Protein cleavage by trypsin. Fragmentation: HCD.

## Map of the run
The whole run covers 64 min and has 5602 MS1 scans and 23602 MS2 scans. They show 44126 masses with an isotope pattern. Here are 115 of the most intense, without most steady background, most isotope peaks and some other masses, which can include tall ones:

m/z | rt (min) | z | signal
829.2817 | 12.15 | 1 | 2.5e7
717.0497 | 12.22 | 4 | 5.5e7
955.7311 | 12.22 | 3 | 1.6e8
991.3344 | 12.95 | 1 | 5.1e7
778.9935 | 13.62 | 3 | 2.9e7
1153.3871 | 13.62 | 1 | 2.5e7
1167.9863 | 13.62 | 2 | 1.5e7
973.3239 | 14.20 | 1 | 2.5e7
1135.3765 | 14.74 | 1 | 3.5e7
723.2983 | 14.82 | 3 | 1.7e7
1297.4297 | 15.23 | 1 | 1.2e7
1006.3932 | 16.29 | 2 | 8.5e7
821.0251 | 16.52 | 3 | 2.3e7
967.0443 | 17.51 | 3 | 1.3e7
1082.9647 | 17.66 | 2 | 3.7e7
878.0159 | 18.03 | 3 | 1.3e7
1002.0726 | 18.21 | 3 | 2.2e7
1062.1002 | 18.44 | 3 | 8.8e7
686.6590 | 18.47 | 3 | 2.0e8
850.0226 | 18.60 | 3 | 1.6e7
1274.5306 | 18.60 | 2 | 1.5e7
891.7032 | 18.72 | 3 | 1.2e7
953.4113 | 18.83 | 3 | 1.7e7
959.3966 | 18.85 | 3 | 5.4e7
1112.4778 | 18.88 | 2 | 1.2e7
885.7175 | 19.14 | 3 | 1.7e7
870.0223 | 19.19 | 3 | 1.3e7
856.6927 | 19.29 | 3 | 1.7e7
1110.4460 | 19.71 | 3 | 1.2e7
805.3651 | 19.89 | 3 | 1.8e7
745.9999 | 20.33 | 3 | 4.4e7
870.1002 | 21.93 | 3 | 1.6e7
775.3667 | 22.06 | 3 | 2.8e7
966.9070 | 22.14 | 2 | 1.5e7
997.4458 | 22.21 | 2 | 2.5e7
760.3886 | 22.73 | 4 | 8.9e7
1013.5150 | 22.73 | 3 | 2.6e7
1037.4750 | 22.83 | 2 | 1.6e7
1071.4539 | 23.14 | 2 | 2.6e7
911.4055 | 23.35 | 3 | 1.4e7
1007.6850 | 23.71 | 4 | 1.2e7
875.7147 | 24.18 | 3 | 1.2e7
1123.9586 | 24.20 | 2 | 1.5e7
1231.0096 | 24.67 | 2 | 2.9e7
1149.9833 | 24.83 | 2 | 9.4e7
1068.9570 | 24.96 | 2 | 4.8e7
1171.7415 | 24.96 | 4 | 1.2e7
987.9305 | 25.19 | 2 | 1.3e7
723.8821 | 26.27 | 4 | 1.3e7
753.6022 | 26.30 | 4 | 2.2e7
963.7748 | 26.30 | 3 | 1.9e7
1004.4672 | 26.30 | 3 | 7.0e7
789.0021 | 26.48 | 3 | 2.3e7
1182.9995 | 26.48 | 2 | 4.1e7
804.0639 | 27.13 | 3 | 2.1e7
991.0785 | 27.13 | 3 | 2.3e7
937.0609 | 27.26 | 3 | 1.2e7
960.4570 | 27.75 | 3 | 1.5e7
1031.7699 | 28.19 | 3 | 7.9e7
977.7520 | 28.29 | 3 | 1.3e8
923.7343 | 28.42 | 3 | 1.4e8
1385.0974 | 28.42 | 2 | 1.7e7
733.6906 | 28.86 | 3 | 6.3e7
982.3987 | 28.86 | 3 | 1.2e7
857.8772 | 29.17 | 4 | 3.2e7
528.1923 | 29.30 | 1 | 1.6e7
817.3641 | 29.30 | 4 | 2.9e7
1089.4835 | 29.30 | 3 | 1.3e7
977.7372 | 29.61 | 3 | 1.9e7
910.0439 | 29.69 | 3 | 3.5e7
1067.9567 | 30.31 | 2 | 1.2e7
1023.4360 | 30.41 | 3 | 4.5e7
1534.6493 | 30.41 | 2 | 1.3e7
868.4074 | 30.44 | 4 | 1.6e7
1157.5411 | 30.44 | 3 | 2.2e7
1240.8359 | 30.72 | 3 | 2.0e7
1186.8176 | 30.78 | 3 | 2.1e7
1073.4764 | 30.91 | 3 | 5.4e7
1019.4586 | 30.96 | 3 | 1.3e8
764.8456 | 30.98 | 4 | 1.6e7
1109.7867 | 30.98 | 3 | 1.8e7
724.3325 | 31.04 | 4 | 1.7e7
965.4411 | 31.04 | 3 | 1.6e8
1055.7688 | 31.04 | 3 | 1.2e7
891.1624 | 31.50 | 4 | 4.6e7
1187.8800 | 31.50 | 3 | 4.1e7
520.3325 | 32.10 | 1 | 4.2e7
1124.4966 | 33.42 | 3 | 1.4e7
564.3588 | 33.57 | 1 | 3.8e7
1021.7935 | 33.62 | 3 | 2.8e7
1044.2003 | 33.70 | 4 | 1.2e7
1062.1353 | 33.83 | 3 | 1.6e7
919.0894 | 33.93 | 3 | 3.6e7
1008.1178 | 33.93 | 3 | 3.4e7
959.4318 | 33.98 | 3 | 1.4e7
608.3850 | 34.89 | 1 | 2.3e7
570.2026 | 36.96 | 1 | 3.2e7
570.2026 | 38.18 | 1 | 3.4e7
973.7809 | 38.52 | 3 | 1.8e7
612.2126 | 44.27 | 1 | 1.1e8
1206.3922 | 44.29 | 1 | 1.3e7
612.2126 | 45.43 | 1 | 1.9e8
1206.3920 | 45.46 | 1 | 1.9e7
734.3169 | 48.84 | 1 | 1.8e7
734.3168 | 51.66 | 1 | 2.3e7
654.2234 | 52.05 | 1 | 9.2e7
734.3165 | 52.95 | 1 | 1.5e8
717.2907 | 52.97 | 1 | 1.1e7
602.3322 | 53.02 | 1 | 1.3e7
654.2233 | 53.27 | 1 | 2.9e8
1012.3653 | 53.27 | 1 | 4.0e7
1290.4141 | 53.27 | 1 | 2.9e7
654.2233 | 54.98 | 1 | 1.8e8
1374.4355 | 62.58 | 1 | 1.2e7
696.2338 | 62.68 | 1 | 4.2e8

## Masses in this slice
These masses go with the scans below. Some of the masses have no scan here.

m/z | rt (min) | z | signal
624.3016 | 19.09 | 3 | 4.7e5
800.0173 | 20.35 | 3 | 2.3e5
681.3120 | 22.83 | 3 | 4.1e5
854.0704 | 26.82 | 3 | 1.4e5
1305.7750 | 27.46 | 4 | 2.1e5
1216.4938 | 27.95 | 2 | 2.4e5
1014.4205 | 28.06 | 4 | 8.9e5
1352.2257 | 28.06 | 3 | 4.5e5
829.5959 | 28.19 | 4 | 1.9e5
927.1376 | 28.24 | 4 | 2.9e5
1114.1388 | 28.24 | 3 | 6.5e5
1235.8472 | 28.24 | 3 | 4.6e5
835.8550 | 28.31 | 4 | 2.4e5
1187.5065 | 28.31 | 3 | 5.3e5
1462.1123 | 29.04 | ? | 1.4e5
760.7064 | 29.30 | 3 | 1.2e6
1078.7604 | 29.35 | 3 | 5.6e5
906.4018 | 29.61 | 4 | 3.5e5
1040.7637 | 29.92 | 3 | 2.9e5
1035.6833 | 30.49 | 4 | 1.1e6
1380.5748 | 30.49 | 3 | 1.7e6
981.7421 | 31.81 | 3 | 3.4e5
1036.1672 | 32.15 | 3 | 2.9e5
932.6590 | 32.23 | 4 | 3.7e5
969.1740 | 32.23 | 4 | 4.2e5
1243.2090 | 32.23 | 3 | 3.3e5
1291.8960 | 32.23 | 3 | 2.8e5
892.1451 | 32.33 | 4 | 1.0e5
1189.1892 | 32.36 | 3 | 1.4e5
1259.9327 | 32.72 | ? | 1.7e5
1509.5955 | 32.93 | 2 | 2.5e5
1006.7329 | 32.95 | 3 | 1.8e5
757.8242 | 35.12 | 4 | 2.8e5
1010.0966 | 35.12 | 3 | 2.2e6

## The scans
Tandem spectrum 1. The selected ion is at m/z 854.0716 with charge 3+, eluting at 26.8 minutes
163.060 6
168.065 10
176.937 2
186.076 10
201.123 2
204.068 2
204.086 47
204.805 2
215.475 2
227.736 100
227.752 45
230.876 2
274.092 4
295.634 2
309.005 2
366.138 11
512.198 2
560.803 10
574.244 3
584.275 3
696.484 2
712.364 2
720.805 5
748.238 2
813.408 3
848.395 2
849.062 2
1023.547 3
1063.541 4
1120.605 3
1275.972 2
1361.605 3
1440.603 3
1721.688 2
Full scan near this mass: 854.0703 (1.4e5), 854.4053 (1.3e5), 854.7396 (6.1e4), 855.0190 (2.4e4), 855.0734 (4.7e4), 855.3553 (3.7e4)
Sequence: ISEEPDMHSTGQQPPLTGPGEQPK, 60%
Labelled peaks: y11²⁺ (560.803); b13²⁺ (720.805); y11 (1120.605); y10 (1023.547); y8 (813.408); b13 (1440.603); y7 (712.364); precursor-NH3³⁺ (848.395); b2 (201.123)

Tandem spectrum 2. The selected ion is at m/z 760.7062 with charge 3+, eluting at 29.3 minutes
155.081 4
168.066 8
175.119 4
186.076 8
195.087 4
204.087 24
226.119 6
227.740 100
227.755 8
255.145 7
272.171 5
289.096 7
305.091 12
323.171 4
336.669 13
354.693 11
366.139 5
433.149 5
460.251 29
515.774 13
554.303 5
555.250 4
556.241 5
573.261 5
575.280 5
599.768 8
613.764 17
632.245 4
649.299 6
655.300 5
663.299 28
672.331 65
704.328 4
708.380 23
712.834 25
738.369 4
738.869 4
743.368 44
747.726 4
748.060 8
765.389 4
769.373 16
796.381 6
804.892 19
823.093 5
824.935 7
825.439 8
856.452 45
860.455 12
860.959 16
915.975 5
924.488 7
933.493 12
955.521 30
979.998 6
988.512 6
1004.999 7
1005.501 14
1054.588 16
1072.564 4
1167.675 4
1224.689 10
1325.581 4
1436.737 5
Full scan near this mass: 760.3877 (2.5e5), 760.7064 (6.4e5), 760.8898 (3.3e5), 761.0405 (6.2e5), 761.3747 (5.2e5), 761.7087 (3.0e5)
Sequence: SGC[Carbamidomethyl]QQAASEHGLVVIAPDTSPR, 99%
Labelled peaks: y6 (672.331); y8 (856.452); y7 (743.368); y9 (955.521); y4 (460.251); b13²⁺ (663.299); b14²⁺ (712.834); b16²⁺ (804.892); b12²⁺ (613.764); y17²⁺ M+1 (860.959); y10 (1054.588); b15²⁺ (769.373); y6²⁺ (336.669); b3 (305.091); y17²⁺ (860.455); y12 (1224.689); y16²⁺ M+1 (825.439); y16²⁺ (824.935); internal C[Carbamidomethyl]Q (289.096); y2-NH3 (255.145); y18²⁺ (924.488); y19-NH3²⁺ (979.998); b16-NH3²⁺ (796.381); y19²⁺ (988.512); y18-NH3²⁺ (915.975); b4 (433.149); y6-NH3 (655.300); y2 (272.171); y5 (575.280); y11 (1167.675); internal HG (195.087); y1 (175.119); b6 (632.245); b13 (1325.581)
Probable second peptide in the scan: QTSQQPAGPPAQQRPPPQGGPPQPGPGPQR, 4+, precursor 760.39. Ions: y5 (554.303); b5 (573.261); y7 (708.380); y9 (933.493)

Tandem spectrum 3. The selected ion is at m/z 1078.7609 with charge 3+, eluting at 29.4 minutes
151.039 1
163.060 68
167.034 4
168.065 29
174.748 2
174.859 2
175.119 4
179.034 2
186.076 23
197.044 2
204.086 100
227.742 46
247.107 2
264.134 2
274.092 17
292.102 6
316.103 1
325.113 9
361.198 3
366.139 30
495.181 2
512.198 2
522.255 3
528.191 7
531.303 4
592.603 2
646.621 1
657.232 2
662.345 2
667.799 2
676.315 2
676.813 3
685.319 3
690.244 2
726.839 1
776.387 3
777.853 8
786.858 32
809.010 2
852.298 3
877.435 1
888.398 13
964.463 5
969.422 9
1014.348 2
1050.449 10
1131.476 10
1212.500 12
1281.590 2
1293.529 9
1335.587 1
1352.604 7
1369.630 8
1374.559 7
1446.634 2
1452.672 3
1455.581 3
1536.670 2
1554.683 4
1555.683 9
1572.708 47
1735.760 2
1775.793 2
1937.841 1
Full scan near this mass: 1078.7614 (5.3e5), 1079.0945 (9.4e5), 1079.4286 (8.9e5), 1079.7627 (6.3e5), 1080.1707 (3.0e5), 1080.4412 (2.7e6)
Sequence: QYNSTNMGLWR carrying about 1865 Da of N-glycan of unsettled composition, 90%
Labelled peaks: HexNAc oxonium (204.086); Y1 (1572.708); Y1²⁺ (786.858); HexHexNAc oxonium (366.139); HexNAc-2H2O oxonium (168.065); HexNAc-H2O oxonium (186.076); Y2²⁺ (888.398); Y4²⁺ (1050.449); Y5²⁺ (1131.476); Y3²⁺ (969.422); Y0 (1369.630); Hex2HexNAc oxonium (528.191); y8 (964.463); y4 (531.303); y1 (175.119); y2 (361.198); Y0²⁺ (685.319); y6 (776.387); y5 (662.345); a2 (264.134); Y2³⁺ (592.603); Y2 (1775.793); y7 (877.435); Y3³⁺ (646.621); Y3 (1937.841)

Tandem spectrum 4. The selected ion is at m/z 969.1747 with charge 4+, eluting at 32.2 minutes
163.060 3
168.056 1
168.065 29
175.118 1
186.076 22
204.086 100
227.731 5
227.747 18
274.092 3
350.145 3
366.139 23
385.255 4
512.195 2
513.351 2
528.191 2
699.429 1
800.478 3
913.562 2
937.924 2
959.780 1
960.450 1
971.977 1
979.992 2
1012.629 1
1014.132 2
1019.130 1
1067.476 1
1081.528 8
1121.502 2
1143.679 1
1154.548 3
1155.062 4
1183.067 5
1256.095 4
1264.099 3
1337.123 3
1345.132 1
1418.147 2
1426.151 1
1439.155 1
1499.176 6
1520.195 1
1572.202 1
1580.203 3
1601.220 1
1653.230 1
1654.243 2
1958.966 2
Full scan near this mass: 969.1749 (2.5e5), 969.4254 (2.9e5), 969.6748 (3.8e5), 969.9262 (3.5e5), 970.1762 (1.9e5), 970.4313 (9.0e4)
Sequence: GEGNETNNMVITWKPLR, glycosylated (about 1915 Da of glycan, composition uncertain), 90%
Labelled peaks: HexNAc oxonium (204.086); HexNAc-2H2O oxonium (168.065); HexHexNAc oxonium (366.139); HexNAc-H2O oxonium (186.076); Y1²⁺ (1081.528); Y2²⁺ (1183.067); y3 (385.255); Y2+Fuc²⁺ (1256.095); Y3²⁺ (1264.099); y6 (800.478); HexHexNAcFuc oxonium (512.195); y7 (913.562); Y0²⁺ (979.992); Hex2HexNAc oxonium (528.191); y4 (513.351); Y0 (1958.966); Y5²⁺ (1426.151); y5 (699.429); y8 (1012.629); Y4²⁺ (1345.132); y1 (175.118); y9 (1143.679)

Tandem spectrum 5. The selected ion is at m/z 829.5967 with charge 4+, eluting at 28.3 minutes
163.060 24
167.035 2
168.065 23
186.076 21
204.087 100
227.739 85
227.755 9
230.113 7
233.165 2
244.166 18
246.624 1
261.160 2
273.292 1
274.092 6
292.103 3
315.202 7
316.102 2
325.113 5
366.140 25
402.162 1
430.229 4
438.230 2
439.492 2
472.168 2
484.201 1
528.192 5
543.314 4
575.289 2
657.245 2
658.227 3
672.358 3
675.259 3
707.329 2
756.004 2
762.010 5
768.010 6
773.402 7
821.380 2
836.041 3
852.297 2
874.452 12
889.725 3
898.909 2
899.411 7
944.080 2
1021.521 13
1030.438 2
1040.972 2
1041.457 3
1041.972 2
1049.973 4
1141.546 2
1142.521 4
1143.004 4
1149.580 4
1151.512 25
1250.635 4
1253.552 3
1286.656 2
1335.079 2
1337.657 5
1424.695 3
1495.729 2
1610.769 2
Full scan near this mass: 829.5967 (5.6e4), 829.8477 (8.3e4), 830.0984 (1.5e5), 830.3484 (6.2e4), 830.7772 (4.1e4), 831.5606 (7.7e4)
Sequence: GTNESDASSTQFTTEIDAPK carrying about 1216 Da of N-glycan of unsettled composition, 90%
Labelled peaks: HexNAc oxonium (204.087); HexHexNAc oxonium (366.140); Y1²⁺ (1151.512); HexNAc-2H2O oxonium (168.065); HexNAc-H2O oxonium (186.076); y2 (244.166); y9 (1021.521); y8 (874.452); internal TQ (230.113); y3 (315.202); y7 (773.402); Y1³⁺ (768.010); Hex2HexNAc oxonium (528.192); y12 (1337.657); y10 (1149.580); y4 (430.229); Y0²⁺ (1049.973); y11 (1250.635); y5 (543.314); y13 (1424.695); Y3³⁺ (889.725); y6 (672.358); b7-NH3 (658.227); b7 (675.259); y14 (1495.729); y15 (1610.769); b5-NH3 (472.168); y10²⁺ (575.289); b7-H2O (657.245); b4 (402.162)

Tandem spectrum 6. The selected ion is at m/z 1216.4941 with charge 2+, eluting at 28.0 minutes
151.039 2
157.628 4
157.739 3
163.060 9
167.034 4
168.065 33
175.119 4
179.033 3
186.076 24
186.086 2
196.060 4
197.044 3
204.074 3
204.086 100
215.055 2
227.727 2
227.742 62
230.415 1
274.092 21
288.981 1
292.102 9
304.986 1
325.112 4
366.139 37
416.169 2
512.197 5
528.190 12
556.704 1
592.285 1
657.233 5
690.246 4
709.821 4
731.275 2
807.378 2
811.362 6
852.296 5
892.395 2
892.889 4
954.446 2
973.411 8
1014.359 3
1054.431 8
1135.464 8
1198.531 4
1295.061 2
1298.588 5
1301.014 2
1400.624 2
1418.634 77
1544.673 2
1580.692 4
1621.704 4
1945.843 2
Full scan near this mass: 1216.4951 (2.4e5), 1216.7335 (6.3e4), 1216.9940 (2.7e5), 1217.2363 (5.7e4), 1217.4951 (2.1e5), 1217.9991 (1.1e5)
Sequence: FNFTNC[Carbamidomethyl]ASVR, glycosylated (about 1216 Da of glycan, composition uncertain), 90%
Labelled peaks: HexNAc oxonium (204.086); Y1 (1418.634); HexHexNAc oxonium (366.139); HexNAc-2H2O oxonium (168.065); HexNAc-H2O oxonium (186.076); Hex2HexNAc oxonium (528.190); Y4²⁺ (973.411); Y5²⁺ (1054.431); Y2²⁺ (811.362); Y1²⁺ (709.821); Y2 (1621.704); Y3²⁺ M+1 (892.889); y1 (175.119); y7 (807.378); Y3²⁺ (892.395); Y4 (1945.843); y8 (954.446); y5 (592.285)

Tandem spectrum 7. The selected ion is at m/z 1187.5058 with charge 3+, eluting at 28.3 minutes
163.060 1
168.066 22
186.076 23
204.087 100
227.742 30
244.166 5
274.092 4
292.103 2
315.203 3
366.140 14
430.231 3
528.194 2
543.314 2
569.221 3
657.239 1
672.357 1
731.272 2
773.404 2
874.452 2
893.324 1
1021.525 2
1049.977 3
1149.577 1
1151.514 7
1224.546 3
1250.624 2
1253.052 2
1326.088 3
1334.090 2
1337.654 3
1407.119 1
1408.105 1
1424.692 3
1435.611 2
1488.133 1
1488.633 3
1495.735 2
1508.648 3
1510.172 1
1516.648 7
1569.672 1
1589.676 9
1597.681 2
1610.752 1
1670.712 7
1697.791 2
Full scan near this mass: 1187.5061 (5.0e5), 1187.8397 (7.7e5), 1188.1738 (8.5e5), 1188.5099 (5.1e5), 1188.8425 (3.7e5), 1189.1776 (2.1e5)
Sequence: GTNESDASSTQFTTEIDAPK, glycosylated (about 1461 Da of glycan, composition uncertain), taking the precursor as the M+1 isotope peak, 90%
Labelled peaks: HexNAc oxonium (204.087); HexNAc-H2O oxonium (186.076); HexNAc-2H2O oxonium (168.066); HexHexNAc oxonium (366.140); Y1²⁺ (1151.514); y2 (244.166); y4 (430.231); y13 (1424.692); y3 (315.203); y12 (1337.654); Y0²⁺ (1049.977); Y2²⁺ (1253.052); y9 (1021.525); y14 (1495.735); Y3²⁺ (1334.090); y8 (874.452); Hex2HexNAc oxonium (528.194); y11 (1250.624); y7 (773.404); y16 (1697.791); y5 (543.314); y6 (672.357); y15 (1610.752); y10 (1149.577)

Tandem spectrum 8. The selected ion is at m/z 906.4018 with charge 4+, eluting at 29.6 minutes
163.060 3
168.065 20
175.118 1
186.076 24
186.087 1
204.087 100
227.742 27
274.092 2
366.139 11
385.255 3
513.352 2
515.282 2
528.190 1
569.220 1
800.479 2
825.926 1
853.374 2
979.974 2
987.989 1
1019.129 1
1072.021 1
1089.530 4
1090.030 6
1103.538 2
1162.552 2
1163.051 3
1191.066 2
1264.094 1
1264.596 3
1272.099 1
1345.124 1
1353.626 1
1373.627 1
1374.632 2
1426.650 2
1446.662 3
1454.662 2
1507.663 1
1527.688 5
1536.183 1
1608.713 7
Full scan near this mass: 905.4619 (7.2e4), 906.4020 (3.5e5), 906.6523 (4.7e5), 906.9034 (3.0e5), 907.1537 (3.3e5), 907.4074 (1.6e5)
Sequence: GEGN[Glycan:HexNAc5Hex3Fuc1]ETNNM[Oxidation]VITWKPLR, 90%
Labelled peaks: HexNAc oxonium (204.087); HexNAc-H2O oxonium (186.076); HexNAc-2H2O oxonium (168.065); HexHexNAc oxonium (366.139); Y1²⁺ M+1 (1090.030); Y1²⁺ (1089.530); y3 (385.255); Y2+Fuc²⁺ M+1 (1264.596); Y1+Fuc²⁺ M+1 (1163.051); Y2²⁺ (1191.066); y6 (800.479); Y1+Fuc²⁺ (1162.552); y4 (513.352); Hex2HexNAc oxonium (528.190); Y2+Fuc²⁺ (1264.094); y1 (175.118); Y0²⁺ (987.989); Y3²⁺ (1272.099)

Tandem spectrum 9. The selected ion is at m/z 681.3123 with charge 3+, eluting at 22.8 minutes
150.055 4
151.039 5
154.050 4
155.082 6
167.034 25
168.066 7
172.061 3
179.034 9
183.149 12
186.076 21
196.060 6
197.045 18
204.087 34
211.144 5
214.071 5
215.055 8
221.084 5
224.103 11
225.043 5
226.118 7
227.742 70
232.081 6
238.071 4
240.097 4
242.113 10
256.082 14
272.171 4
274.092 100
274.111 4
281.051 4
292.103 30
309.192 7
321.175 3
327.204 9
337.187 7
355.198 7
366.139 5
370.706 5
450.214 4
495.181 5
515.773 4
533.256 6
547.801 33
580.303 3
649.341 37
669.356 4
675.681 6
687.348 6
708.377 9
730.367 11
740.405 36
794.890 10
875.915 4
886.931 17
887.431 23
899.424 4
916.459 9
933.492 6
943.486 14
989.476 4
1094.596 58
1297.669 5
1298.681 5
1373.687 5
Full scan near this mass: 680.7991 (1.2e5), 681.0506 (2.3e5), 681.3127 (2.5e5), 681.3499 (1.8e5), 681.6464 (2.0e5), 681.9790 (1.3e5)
Sequence: GPSLPATQAPR with O-linked sugar of composition HexNAc1Hex1NeuAc2 (+947.323 Da); the site is not settled, 90%
Labelled peaks: NeuAc-H2O oxonium (274.092); Y0 (1094.596); Y1²⁺ (649.341); y7 (740.405); HexNAc oxonium (204.087); Y0²⁺ (547.801); NeuAc oxonium (292.103); HexNAc-H2O oxonium (186.076); internal LP-CO (183.149); b3-H2O (224.103); b3 (242.113); a4 (327.204); b4-H2O (337.187); HexNAc-2H2O oxonium (168.066); b4 (355.198); b2 (155.082); HexHexNAc oxonium (366.139); Y1 M+1 (1298.681); internal LP (211.144); y7²⁺ (370.706); Y1 (1297.669); y2 (272.171)

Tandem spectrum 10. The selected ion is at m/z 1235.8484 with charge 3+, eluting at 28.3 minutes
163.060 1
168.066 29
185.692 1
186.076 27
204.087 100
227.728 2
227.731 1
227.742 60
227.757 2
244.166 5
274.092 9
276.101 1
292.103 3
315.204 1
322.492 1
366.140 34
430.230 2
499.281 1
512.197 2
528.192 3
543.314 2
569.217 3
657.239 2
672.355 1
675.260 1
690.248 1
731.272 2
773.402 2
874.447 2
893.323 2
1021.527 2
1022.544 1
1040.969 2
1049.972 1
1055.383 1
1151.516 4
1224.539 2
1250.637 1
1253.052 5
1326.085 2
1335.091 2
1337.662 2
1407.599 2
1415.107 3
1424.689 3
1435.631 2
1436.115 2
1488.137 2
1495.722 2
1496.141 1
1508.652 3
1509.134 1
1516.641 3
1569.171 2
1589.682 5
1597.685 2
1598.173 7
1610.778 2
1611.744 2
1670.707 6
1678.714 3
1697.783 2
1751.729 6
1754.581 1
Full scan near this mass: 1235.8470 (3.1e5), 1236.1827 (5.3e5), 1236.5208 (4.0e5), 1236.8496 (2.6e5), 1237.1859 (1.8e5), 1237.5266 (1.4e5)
Sequence: GTNESDASSTQFTTEIDAPK plus an N-glycan near 1607 Da; its composition is open, 90%
Labelled peaks: HexNAc oxonium (204.087); HexHexNAc oxonium (366.140); HexNAc-2H2O oxonium (168.066); HexNAc-H2O oxonium (186.076); Y2²⁺ (1253.052); y2 (244.166); Y1²⁺ (1151.516); y13 (1424.689); Hex2HexNAc oxonium (528.192); Y4²⁺ (1415.107); y12 (1337.662); y4 (430.230); y9 (1021.527); y5 (543.314); y8 (874.447); Y2+Fuc²⁺ (1326.085); HexHexNAcFuc oxonium (512.197); y14 (1495.722); b7-H2O (657.239); y15 (1610.778); y7 (773.402); Y1+Fuc²⁺ (1224.539); y16 (1697.783); Y0²⁺ (1049.972); Y5²⁺ (1496.141); y6 (672.355); y11 (1250.637); y3 (315.204); b7 (675.260)

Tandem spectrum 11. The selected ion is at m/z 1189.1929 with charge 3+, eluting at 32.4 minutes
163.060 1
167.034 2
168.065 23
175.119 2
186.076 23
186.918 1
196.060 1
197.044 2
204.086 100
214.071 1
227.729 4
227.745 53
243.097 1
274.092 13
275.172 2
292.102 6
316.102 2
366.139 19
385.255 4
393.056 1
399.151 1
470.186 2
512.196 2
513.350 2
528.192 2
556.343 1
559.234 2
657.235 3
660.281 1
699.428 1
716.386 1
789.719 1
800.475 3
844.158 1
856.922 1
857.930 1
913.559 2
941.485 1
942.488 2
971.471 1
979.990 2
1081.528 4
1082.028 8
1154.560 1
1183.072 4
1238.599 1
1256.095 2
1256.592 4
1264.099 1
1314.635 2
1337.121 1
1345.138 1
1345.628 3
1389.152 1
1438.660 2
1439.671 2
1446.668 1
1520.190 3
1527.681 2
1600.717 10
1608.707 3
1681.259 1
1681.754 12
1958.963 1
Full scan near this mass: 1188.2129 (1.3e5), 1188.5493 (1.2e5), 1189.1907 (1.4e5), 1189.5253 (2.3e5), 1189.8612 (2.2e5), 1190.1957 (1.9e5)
Sequence: GEGNETNNMVITWKPLR carrying about 1607 Da of N-glycan of unsettled composition, 90%
Labelled peaks: HexNAc oxonium (204.086); HexNAc-2H2O oxonium (168.065); HexNAc-H2O oxonium (186.076); HexHexNAc oxonium (366.139); Y1²⁺ M+1 (1082.028); Y1²⁺ (1081.528); y3 (385.255); Y2²⁺ (1183.072); Y2+Fuc²⁺ M+1 (1256.592); y6 (800.475); y1 (175.119); HexHexNAcFuc oxonium (512.196); Y2+Fuc²⁺ (1256.095); Y0²⁺ (979.990); y7 (913.559); y4 (513.350); Hex2HexNAc oxonium (528.192); Y1+Fuc²⁺ (1154.560); Y0 (1958.963); Y3²⁺ (1264.099); y5 (699.428)

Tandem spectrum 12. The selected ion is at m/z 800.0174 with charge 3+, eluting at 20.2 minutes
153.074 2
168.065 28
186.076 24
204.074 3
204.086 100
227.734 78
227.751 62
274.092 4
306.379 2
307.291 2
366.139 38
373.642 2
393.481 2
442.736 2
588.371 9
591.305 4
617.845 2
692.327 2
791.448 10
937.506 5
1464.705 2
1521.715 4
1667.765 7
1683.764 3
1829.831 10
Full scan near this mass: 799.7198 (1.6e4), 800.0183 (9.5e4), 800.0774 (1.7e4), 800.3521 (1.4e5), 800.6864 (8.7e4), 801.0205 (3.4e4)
Sequence: QSHRTN[Glycan:HexNAc4Hex3]QTK, 90%
Labelled peaks: HexNAc oxonium (204.086); HexHexNAc oxonium (366.139); HexNAc-2H2O oxonium (168.065); HexNAc-H2O oxonium (186.076); Y4 (1829.831); Y3 (1667.765); y5 (591.305); y7²⁺ (442.736)

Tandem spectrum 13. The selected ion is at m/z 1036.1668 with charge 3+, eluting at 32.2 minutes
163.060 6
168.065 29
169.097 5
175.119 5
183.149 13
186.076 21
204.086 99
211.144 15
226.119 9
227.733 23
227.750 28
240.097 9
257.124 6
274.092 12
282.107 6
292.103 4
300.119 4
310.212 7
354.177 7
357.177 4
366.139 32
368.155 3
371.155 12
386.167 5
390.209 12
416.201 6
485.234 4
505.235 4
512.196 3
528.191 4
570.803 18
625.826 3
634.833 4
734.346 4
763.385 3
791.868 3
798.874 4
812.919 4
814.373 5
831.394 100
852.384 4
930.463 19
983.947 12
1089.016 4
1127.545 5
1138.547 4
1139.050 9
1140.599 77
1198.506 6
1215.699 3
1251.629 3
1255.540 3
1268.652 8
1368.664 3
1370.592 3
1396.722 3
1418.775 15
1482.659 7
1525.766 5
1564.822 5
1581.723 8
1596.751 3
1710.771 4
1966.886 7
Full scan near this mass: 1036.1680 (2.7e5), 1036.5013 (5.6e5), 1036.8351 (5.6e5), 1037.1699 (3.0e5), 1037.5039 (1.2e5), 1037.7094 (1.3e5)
Sequence: DSPAPQQQTNMGGGIVEQQPIVPTQDSQR, 99%
Labelled peaks: y7 (831.394); y10 (1140.599); y8 (930.463); y10²⁺ (570.803); internal PI (211.144); internal PI-CO (183.149); b4 (371.155); y3 (390.209); internal PQ (226.119); y11 (1268.652); b16 (1581.723); internal PIV (310.212); b19 (1966.886); b15 (1482.659); internal PQQ (354.177); internal QQ (257.124); b3-H2O (282.107); b11 (1198.506); y7²⁺ (416.201); internal EQQ (386.167); internal PA (169.097); y13 (1525.766); y1 (175.119); y7-NH3 (814.373); y11²⁺ (634.833); y14²⁺ (812.919); b8 (852.384); b3 (300.119); b17 (1710.771); internal VEQQ (485.234); y6 (734.346); y4 (505.235); internal VEQ (357.177); y25²⁺ (1368.664); y12 (1396.722); internal EQQ-H2O (368.155); y11-H2O²⁺ (625.826); y13²⁺ (763.385); y11-NH3 (1251.629); b12 (1255.540)

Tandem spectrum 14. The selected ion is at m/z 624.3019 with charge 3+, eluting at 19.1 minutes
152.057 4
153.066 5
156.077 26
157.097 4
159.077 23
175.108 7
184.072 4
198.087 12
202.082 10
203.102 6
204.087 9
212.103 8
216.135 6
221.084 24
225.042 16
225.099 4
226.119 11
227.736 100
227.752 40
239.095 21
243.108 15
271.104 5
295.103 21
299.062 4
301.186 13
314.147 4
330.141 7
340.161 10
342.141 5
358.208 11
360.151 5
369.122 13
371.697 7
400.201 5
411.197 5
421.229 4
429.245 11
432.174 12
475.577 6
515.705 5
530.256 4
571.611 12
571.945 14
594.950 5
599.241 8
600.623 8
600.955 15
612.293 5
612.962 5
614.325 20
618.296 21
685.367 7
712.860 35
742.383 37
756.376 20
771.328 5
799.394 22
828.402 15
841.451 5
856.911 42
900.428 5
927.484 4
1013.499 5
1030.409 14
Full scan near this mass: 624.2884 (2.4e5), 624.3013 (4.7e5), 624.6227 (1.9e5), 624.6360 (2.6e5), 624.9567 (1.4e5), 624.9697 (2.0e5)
Sequence: ASGGSSPNQASKPTASLSSH, 99%
Labelled peaks: y18²⁺ (856.911); y14²⁺ (712.860); y1 (156.077); b2 (159.077); y8 (799.394); precursor-H2O³⁺ (618.296); y15²⁺ (756.376); y19³⁺ M+1 (600.955); y17²⁺ (828.402); y2 (243.108); y18³⁺ M+1 (571.945); y18³⁺ (571.611); b3-H2O (198.087); internal PNQ (340.161); internal SGG (202.082); y19³⁺ (600.623); y3 (330.141); b5-H2O (342.141); b5 (360.151); internal PNQA (411.197); y19²⁺ (900.428); y8²⁺ (400.201); internal SGG-H2O (184.072); y5 (530.256); y2-H2O (225.099); internal NQA (314.147); y9 (927.484)

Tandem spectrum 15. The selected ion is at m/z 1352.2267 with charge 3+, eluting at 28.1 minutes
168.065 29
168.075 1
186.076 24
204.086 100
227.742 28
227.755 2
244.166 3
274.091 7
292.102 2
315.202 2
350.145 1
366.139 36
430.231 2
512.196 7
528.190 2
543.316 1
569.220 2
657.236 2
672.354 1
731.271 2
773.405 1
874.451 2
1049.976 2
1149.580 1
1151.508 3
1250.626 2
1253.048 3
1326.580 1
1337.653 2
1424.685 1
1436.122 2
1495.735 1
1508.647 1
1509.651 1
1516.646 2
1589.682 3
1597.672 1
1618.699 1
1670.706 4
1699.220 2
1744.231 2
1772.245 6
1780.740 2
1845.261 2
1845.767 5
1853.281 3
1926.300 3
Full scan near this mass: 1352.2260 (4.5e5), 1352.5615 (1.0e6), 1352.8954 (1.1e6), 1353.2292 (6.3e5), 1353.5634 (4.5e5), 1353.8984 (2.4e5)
Sequence: GTNESDASSTQFTTEIDAPK plus an N-glycan near 1956 Da; its composition is open, 90%
Labelled peaks: HexNAc oxonium (204.086); HexHexNAc oxonium (366.139); HexNAc-2H2O oxonium (168.065); HexNAc-H2O oxonium (186.076); HexHexNAcFuc oxonium (512.196); y2 (244.166); Y1²⁺ (1151.508); Y2²⁺ (1253.048); y8 (874.451); Hex2HexNAc oxonium (528.190); y12 (1337.653); y4 (430.231); y11 (1250.626); y3 (315.202); Y0²⁺ (1049.976); y7 (773.405); y14 (1495.735); y10 (1149.580); y13 (1424.685); y6 (672.354); y5 (543.316)

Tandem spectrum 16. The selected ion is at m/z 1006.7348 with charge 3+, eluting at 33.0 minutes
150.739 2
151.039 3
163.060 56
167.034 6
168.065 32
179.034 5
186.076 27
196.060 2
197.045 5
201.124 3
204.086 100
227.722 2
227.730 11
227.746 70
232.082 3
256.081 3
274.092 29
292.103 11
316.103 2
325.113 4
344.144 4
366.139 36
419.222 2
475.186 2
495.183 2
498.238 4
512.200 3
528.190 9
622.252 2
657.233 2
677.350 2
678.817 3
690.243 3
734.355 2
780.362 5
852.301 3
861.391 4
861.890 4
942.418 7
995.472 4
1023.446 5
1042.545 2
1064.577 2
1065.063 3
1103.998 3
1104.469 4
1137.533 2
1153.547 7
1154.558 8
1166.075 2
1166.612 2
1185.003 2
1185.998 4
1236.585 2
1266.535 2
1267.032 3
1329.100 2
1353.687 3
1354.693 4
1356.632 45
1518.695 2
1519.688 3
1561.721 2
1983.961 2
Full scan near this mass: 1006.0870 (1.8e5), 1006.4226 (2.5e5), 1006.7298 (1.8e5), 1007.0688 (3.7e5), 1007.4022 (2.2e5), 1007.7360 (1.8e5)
Sequence: DLDMFINASK, glycosylated (about 1865 Da of glycan, composition uncertain), 90%
Labelled peaks: HexNAc oxonium (204.086); Y1 (1356.632); HexHexNAc oxonium (366.139); HexNAc-2H2O oxonium (168.065); HexNAc-H2O oxonium (186.076); Hex2HexNAc oxonium (528.190); Y0 M+1 (1154.558); Y4²⁺ (942.418); Y0 (1153.547); Y5²⁺ (1023.446); Y2²⁺ (780.362); Y3²⁺ M+1 (861.890); b3 (344.144); Y3²⁺ (861.391); Y1²⁺ (678.817); a2 (201.124); b4 (475.186); b5 (622.252); y4 (419.222)

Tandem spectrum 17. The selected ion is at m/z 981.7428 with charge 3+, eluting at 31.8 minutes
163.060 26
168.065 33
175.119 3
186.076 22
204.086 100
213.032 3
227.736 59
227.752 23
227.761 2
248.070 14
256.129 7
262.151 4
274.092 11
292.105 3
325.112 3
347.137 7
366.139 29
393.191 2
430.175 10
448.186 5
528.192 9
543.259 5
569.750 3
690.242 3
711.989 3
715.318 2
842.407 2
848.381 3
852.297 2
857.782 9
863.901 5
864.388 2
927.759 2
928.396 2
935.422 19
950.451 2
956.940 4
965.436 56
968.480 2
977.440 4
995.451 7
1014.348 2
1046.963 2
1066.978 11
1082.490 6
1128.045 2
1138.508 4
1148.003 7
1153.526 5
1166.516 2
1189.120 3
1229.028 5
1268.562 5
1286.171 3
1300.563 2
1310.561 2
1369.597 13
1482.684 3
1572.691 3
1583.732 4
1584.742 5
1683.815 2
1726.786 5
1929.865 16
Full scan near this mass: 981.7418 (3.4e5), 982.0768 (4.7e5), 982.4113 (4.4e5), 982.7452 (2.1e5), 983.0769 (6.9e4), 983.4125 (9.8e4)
Sequence: SC[Carbamidomethyl]VTITDAFPQNMSR plus an N-glycan near 1216 Da; its composition is open, 90%
Labelled peaks: HexNAc oxonium (204.086); Y1²⁺ (965.436); HexNAc-2H2O oxonium (168.065); HexHexNAc oxonium (366.139); HexNAc-H2O oxonium (186.076); Y1 (1929.865); b2 (248.070); Y2²⁺ (1066.978); b4-H2O (430.175); Hex2HexNAc oxonium (528.192); Y3²⁺ (1148.003); b3 (347.137); b9 (995.451); Y0²⁺ (863.901); b4 (448.186); b5-H2O (543.259); Y4²⁺ (1229.028); Y0 (1726.786); y2 (262.151); b9-H2O (977.440); y1 (175.119); b8 (848.381); y8 (950.451); y6-NH3 (715.318); y3 (393.191); y10 (1166.516)

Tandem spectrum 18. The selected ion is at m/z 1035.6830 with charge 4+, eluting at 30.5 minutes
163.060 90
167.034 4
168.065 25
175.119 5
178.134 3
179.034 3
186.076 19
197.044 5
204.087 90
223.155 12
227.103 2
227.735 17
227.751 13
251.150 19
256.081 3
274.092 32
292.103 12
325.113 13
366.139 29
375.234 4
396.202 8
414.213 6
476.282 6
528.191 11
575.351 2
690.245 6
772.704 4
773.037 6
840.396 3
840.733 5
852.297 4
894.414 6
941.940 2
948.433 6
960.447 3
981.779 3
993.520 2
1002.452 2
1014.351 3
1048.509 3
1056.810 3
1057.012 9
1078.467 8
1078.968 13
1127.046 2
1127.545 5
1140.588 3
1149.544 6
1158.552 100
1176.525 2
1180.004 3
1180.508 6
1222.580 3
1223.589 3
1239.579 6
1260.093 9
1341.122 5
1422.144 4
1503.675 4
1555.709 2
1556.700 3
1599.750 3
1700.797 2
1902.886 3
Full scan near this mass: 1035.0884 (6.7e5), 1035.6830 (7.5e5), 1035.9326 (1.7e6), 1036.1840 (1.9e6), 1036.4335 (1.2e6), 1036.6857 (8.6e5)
Sequence: HLYTTTGGETDFTNVTSLR with an N-glycan of about 2027 Da, composition not settled, 90%
Labelled peaks: Y1²⁺ (1158.552); HexNAc oxonium (204.087); HexHexNAc oxonium (366.139); HexNAc-2H2O oxonium (168.065); HexNAc-H2O oxonium (186.076); b2 (251.150); a2 (223.155); Hex2HexNAc oxonium (528.191); Y0²⁺ (1057.012); Y2²⁺ (1260.093); b3-H2O (396.202); Y1³⁺ M+1 (773.037); y4 (476.282); Y4³⁺ (948.433); Y3³⁺ (894.414); b3 (414.213); Y3²⁺ (1341.122); y1 (175.119); Y2³⁺ M+1 (840.733); Y4²⁺ (1422.144); Y1³⁺ (772.704); y3 (375.234); b9 (960.447); Y2³⁺ (840.396); y5 (575.351); b11 (1176.525); Y5³⁺ (1002.452)

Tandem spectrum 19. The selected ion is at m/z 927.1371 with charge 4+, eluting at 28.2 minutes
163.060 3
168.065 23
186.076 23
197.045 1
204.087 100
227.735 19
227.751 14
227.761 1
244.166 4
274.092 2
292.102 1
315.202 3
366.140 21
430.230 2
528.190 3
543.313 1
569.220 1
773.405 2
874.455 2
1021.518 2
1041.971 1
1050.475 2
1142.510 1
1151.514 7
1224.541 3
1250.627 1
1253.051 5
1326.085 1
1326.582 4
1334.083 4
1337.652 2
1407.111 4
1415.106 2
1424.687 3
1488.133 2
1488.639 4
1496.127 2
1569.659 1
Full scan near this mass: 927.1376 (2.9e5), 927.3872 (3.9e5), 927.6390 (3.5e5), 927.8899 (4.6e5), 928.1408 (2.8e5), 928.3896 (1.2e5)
Sequence: GTNESDASSTQFTTEIDAPK with an N-glycan of about 1607 Da, composition not settled, 90%
Labelled peaks: HexNAc oxonium (204.087); HexNAc-2H2O oxonium (168.065); HexNAc-H2O oxonium (186.076); HexHexNAc oxonium (366.140); Y1²⁺ (1151.514); Y2²⁺ (1253.051); Y3²⁺ (1334.083); y2 (244.166); Y2+Fuc²⁺ M+1 (1326.582); Hex2HexNAc oxonium (528.190); y3 (315.202); Y1+Fuc²⁺ (1224.541); y13 (1424.687); Y4²⁺ (1415.106); y8 (874.455); y4 (430.230); y12 (1337.652); y9 (1021.518); y7 (773.405); Y5²⁺ (1496.127); y5 (543.313); Y2+Fuc²⁺ (1326.085); y11 (1250.627)

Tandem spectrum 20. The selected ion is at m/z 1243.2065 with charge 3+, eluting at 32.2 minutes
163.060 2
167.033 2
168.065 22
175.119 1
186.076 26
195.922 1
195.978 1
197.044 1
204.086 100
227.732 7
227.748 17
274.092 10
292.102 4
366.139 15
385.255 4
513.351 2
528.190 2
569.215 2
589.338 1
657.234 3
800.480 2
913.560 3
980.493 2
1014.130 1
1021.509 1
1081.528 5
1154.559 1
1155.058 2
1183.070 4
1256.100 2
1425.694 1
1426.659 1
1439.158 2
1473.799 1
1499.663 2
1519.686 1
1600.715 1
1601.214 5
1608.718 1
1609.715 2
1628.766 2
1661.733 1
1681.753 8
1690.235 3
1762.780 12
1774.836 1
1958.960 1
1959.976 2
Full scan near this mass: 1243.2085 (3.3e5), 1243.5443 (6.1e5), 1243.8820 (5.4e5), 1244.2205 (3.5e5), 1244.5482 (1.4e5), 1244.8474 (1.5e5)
Sequence: GEGNETNNMVITWKPLR carrying about 1769 Da of N-glycan of unsettled composition, 90%
Labelled peaks: HexNAc oxonium (204.086); HexNAc-H2O oxonium (186.076); HexNAc-2H2O oxonium (168.065); HexHexNAc oxonium (366.139); Y1²⁺ (1081.528); y3 (385.255); Y2²⁺ (1183.070); y7 (913.560); Y1+Fuc²⁺ M+1 (1155.058); Y2+Fuc²⁺ (1256.100); y6 (800.480); Y0 M+1 (1959.976); y4 (513.351); Hex2HexNAc oxonium (528.190); y1 (175.119); Y0 (1958.960); Y1+Fuc²⁺ (1154.559)

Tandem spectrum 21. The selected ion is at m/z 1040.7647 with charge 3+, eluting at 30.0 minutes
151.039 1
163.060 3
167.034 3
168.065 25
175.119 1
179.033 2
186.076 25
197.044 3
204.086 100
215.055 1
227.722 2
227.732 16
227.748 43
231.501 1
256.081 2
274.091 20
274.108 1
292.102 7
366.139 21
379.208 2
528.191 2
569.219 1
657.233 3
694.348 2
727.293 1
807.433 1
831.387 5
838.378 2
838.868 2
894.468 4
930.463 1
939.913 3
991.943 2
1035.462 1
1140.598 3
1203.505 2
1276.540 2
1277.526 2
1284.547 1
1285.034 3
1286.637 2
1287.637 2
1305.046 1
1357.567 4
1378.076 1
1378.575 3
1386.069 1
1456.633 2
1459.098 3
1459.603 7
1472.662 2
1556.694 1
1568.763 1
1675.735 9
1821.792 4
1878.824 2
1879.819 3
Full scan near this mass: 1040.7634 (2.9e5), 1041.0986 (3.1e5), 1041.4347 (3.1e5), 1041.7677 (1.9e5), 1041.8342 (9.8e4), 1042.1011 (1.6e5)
Sequence: YGENDSLSVEGFR with an N-glycan of about 1648 Da, composition not settled, 90%
Labelled peaks: HexNAc oxonium (204.086); HexNAc-H2O oxonium (186.076); HexNAc-2H2O oxonium (168.065); HexHexNAc oxonium (366.139); Y1 (1675.735); Y1+Fuc (1821.792); y8 (894.468); Y2²⁺ (939.913); Y2 M+1 (1879.819); y6 (694.348); Hex2HexNAc oxonium (528.191); Y1²⁺ (838.378); y3 (379.208); Y2 (1878.824); Y0 (1472.662); y1 (175.119); y7 (807.433)

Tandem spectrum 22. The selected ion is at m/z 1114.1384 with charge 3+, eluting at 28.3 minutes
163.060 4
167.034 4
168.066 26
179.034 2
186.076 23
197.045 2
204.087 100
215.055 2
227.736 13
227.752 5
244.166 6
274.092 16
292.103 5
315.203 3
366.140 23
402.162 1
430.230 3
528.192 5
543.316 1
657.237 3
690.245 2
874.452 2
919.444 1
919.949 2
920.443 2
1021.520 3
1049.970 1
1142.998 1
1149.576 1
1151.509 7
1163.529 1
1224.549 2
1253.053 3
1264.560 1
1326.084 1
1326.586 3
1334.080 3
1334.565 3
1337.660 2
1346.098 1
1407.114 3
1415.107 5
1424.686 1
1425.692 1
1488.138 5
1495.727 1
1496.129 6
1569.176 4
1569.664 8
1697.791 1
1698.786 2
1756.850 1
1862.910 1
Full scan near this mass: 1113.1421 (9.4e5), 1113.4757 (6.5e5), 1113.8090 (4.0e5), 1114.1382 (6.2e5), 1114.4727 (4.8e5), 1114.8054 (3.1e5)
Sequence: GTNESDASSTQFTTEIDAPK with an N-glycan of about 1241 Da, composition not settled, 90%
Labelled peaks: HexNAc oxonium (204.087); HexNAc-2H2O oxonium (168.066); HexNAc-H2O oxonium (186.076); HexHexNAc oxonium (366.140); Y1²⁺ (1151.509); Y5²⁺ (1496.129); y2 (244.166); Y4²⁺ (1415.107); Hex2HexNAc oxonium (528.192); y9 (1021.520); Y2+Fuc²⁺ M+1 (1326.586); y4 (430.230); Y2²⁺ (1253.053); Y3²⁺ (1334.080); y3 (315.203); Y1+Fuc²⁺ (1224.549); y16 M+1 (1698.786); y12 (1337.660); y8 (874.452); y5 (543.316); y14 (1495.727); y10 (1149.576); y16 (1697.791); y13 M+1 (1425.692); y13 (1424.686); b4 (402.162); Y0²⁺ (1049.970); Y2+Fuc²⁺ (1326.084)

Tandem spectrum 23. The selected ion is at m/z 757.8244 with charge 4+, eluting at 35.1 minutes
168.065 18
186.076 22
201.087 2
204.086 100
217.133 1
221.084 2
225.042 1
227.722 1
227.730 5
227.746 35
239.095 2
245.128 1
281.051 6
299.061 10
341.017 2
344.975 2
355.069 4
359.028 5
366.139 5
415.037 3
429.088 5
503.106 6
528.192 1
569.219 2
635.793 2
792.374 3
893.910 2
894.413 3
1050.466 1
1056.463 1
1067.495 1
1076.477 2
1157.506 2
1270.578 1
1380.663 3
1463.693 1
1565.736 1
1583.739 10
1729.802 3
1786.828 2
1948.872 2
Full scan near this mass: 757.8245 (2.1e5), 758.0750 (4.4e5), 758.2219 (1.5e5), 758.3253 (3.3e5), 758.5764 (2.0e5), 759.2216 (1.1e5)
Sequence: EALPFWMN[Glycan:HexNAc5Hex3Fuc1]STGK, 90%
Labelled peaks: HexNAc oxonium (204.086); HexNAc-H2O oxonium (186.076); HexNAc-2H2O oxonium (168.065); Y1 (1583.739); HexHexNAc oxonium (366.139); Y2²⁺ M+1 (894.413); Y0 (1380.663); Y1²⁺ (792.374); Y1+Fuc (1729.802); Y2²⁺ (893.910); b2 (201.087); Y2 (1786.828); Y3 (1948.872); b9 (1076.477); Hex2HexNAc oxonium (528.192); y9 (1067.495); y9-NH3 (1050.466); internal PF (245.128); internal PF-CO (217.133)

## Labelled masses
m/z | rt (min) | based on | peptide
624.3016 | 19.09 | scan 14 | ASGGSSPNQASKPTASLSSH
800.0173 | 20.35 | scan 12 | QSHRTN[Glycan:HexNAc4Hex3]QTK
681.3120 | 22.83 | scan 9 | GPSLPATQAPR with O-linked sugar of composition HexNAc1Hex1NeuAc2 (+947.323 Da) (unlocalised)
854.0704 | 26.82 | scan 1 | ISEEPDMHSTGQQPPLTGPGEQPK (uncertain)
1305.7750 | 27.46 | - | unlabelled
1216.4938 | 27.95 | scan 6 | FNFTNC[Carbamidomethyl]ASVR plus an N-glycan near 1216 Da; its composition is open
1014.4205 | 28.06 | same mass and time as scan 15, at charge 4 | GTNESDASSTQFTTEIDAPK, glycosylated (about 1956 Da of glycan, composition uncertain)
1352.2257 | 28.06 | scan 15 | GTNESDASSTQFTTEIDAPK plus an N-glycan near 1956 Da; its composition is open
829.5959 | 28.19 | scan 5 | GTNESDASSTQFTTEIDAPK plus an N-glycan near 1216 Da; its composition is open
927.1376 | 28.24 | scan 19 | GTNESDASSTQFTTEIDAPK carrying about 1607 Da of N-glycan of unsettled composition
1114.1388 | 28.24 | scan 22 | GTNESDASSTQFTTEIDAPK, glycosylated (about 1241 Da of glycan, composition uncertain)
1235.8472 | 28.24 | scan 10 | GTNESDASSTQFTTEIDAPK with an N-glycan of about 1607 Da, composition not settled
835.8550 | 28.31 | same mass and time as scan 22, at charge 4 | GTNESDASSTQFTTEIDAPK carrying about 1241 Da of N-glycan of unsettled composition
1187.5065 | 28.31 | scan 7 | GTNESDASSTQFTTEIDAPK carrying about 1461 Da of N-glycan of unsettled composition, taking the precursor as the M+1 isotope peak
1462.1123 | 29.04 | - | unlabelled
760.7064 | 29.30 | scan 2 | SGC[Carbamidomethyl]QQAASEHGLVVIAPDTSPR
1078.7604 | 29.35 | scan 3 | QYNSTNMGLWR carrying about 1865 Da of N-glycan of unsettled composition
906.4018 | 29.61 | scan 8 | GEGN[Glycan:HexNAc5Hex3Fuc1]ETNNM[Oxidation]VITWKPLR
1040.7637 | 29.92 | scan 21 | YGENDSLSVEGFR plus an N-glycan near 1648 Da; its composition is open
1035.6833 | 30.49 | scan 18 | HLYTTTGGETDFTNVTSLR with an N-glycan of about 2027 Da, composition not settled
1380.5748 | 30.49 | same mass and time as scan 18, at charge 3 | HLYTTTGGETDFTNVTSLR plus an N-glycan near 2027 Da; its composition is open
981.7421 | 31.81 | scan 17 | SC[Carbamidomethyl]VTITDAFPQNMSR with an N-glycan of about 1216 Da, composition not settled
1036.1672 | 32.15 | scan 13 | DSPAPQQQTNMGGGIVEQQPIVPTQDSQR
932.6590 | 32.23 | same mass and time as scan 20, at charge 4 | GEGNETNNMVITWKPLR plus an N-glycan near 1769 Da; its composition is open
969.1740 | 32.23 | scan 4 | GEGNETNNMVITWKPLR with an N-glycan of about 1915 Da, composition not settled
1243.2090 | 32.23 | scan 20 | GEGNETNNMVITWKPLR plus an N-glycan near 1769 Da; its composition is open
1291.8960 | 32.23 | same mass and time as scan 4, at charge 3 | GEGNETNNMVITWKPLR carrying about 1915 Da of N-glycan of unsettled composition
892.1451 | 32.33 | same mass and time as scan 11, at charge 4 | GEGNETNNMVITWKPLR plus an N-glycan near 1607 Da; its composition is open
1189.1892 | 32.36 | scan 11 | GEGNETNNMVITWKPLR, glycosylated (about 1607 Da of glycan, composition uncertain)
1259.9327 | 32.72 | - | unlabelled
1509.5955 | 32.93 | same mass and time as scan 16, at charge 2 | DLDMFINASK, glycosylated (about 1865 Da of glycan, composition uncertain)
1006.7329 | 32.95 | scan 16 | DLDMFINASK, glycosylated (about 1865 Da of glycan, composition uncertain)
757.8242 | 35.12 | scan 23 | EALPFWMN[Glycan:HexNAc5Hex3Fuc1]STGK
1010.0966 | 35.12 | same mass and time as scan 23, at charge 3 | EALPFWMN[Glycan:HexNAc5Hex3Fuc1]STGK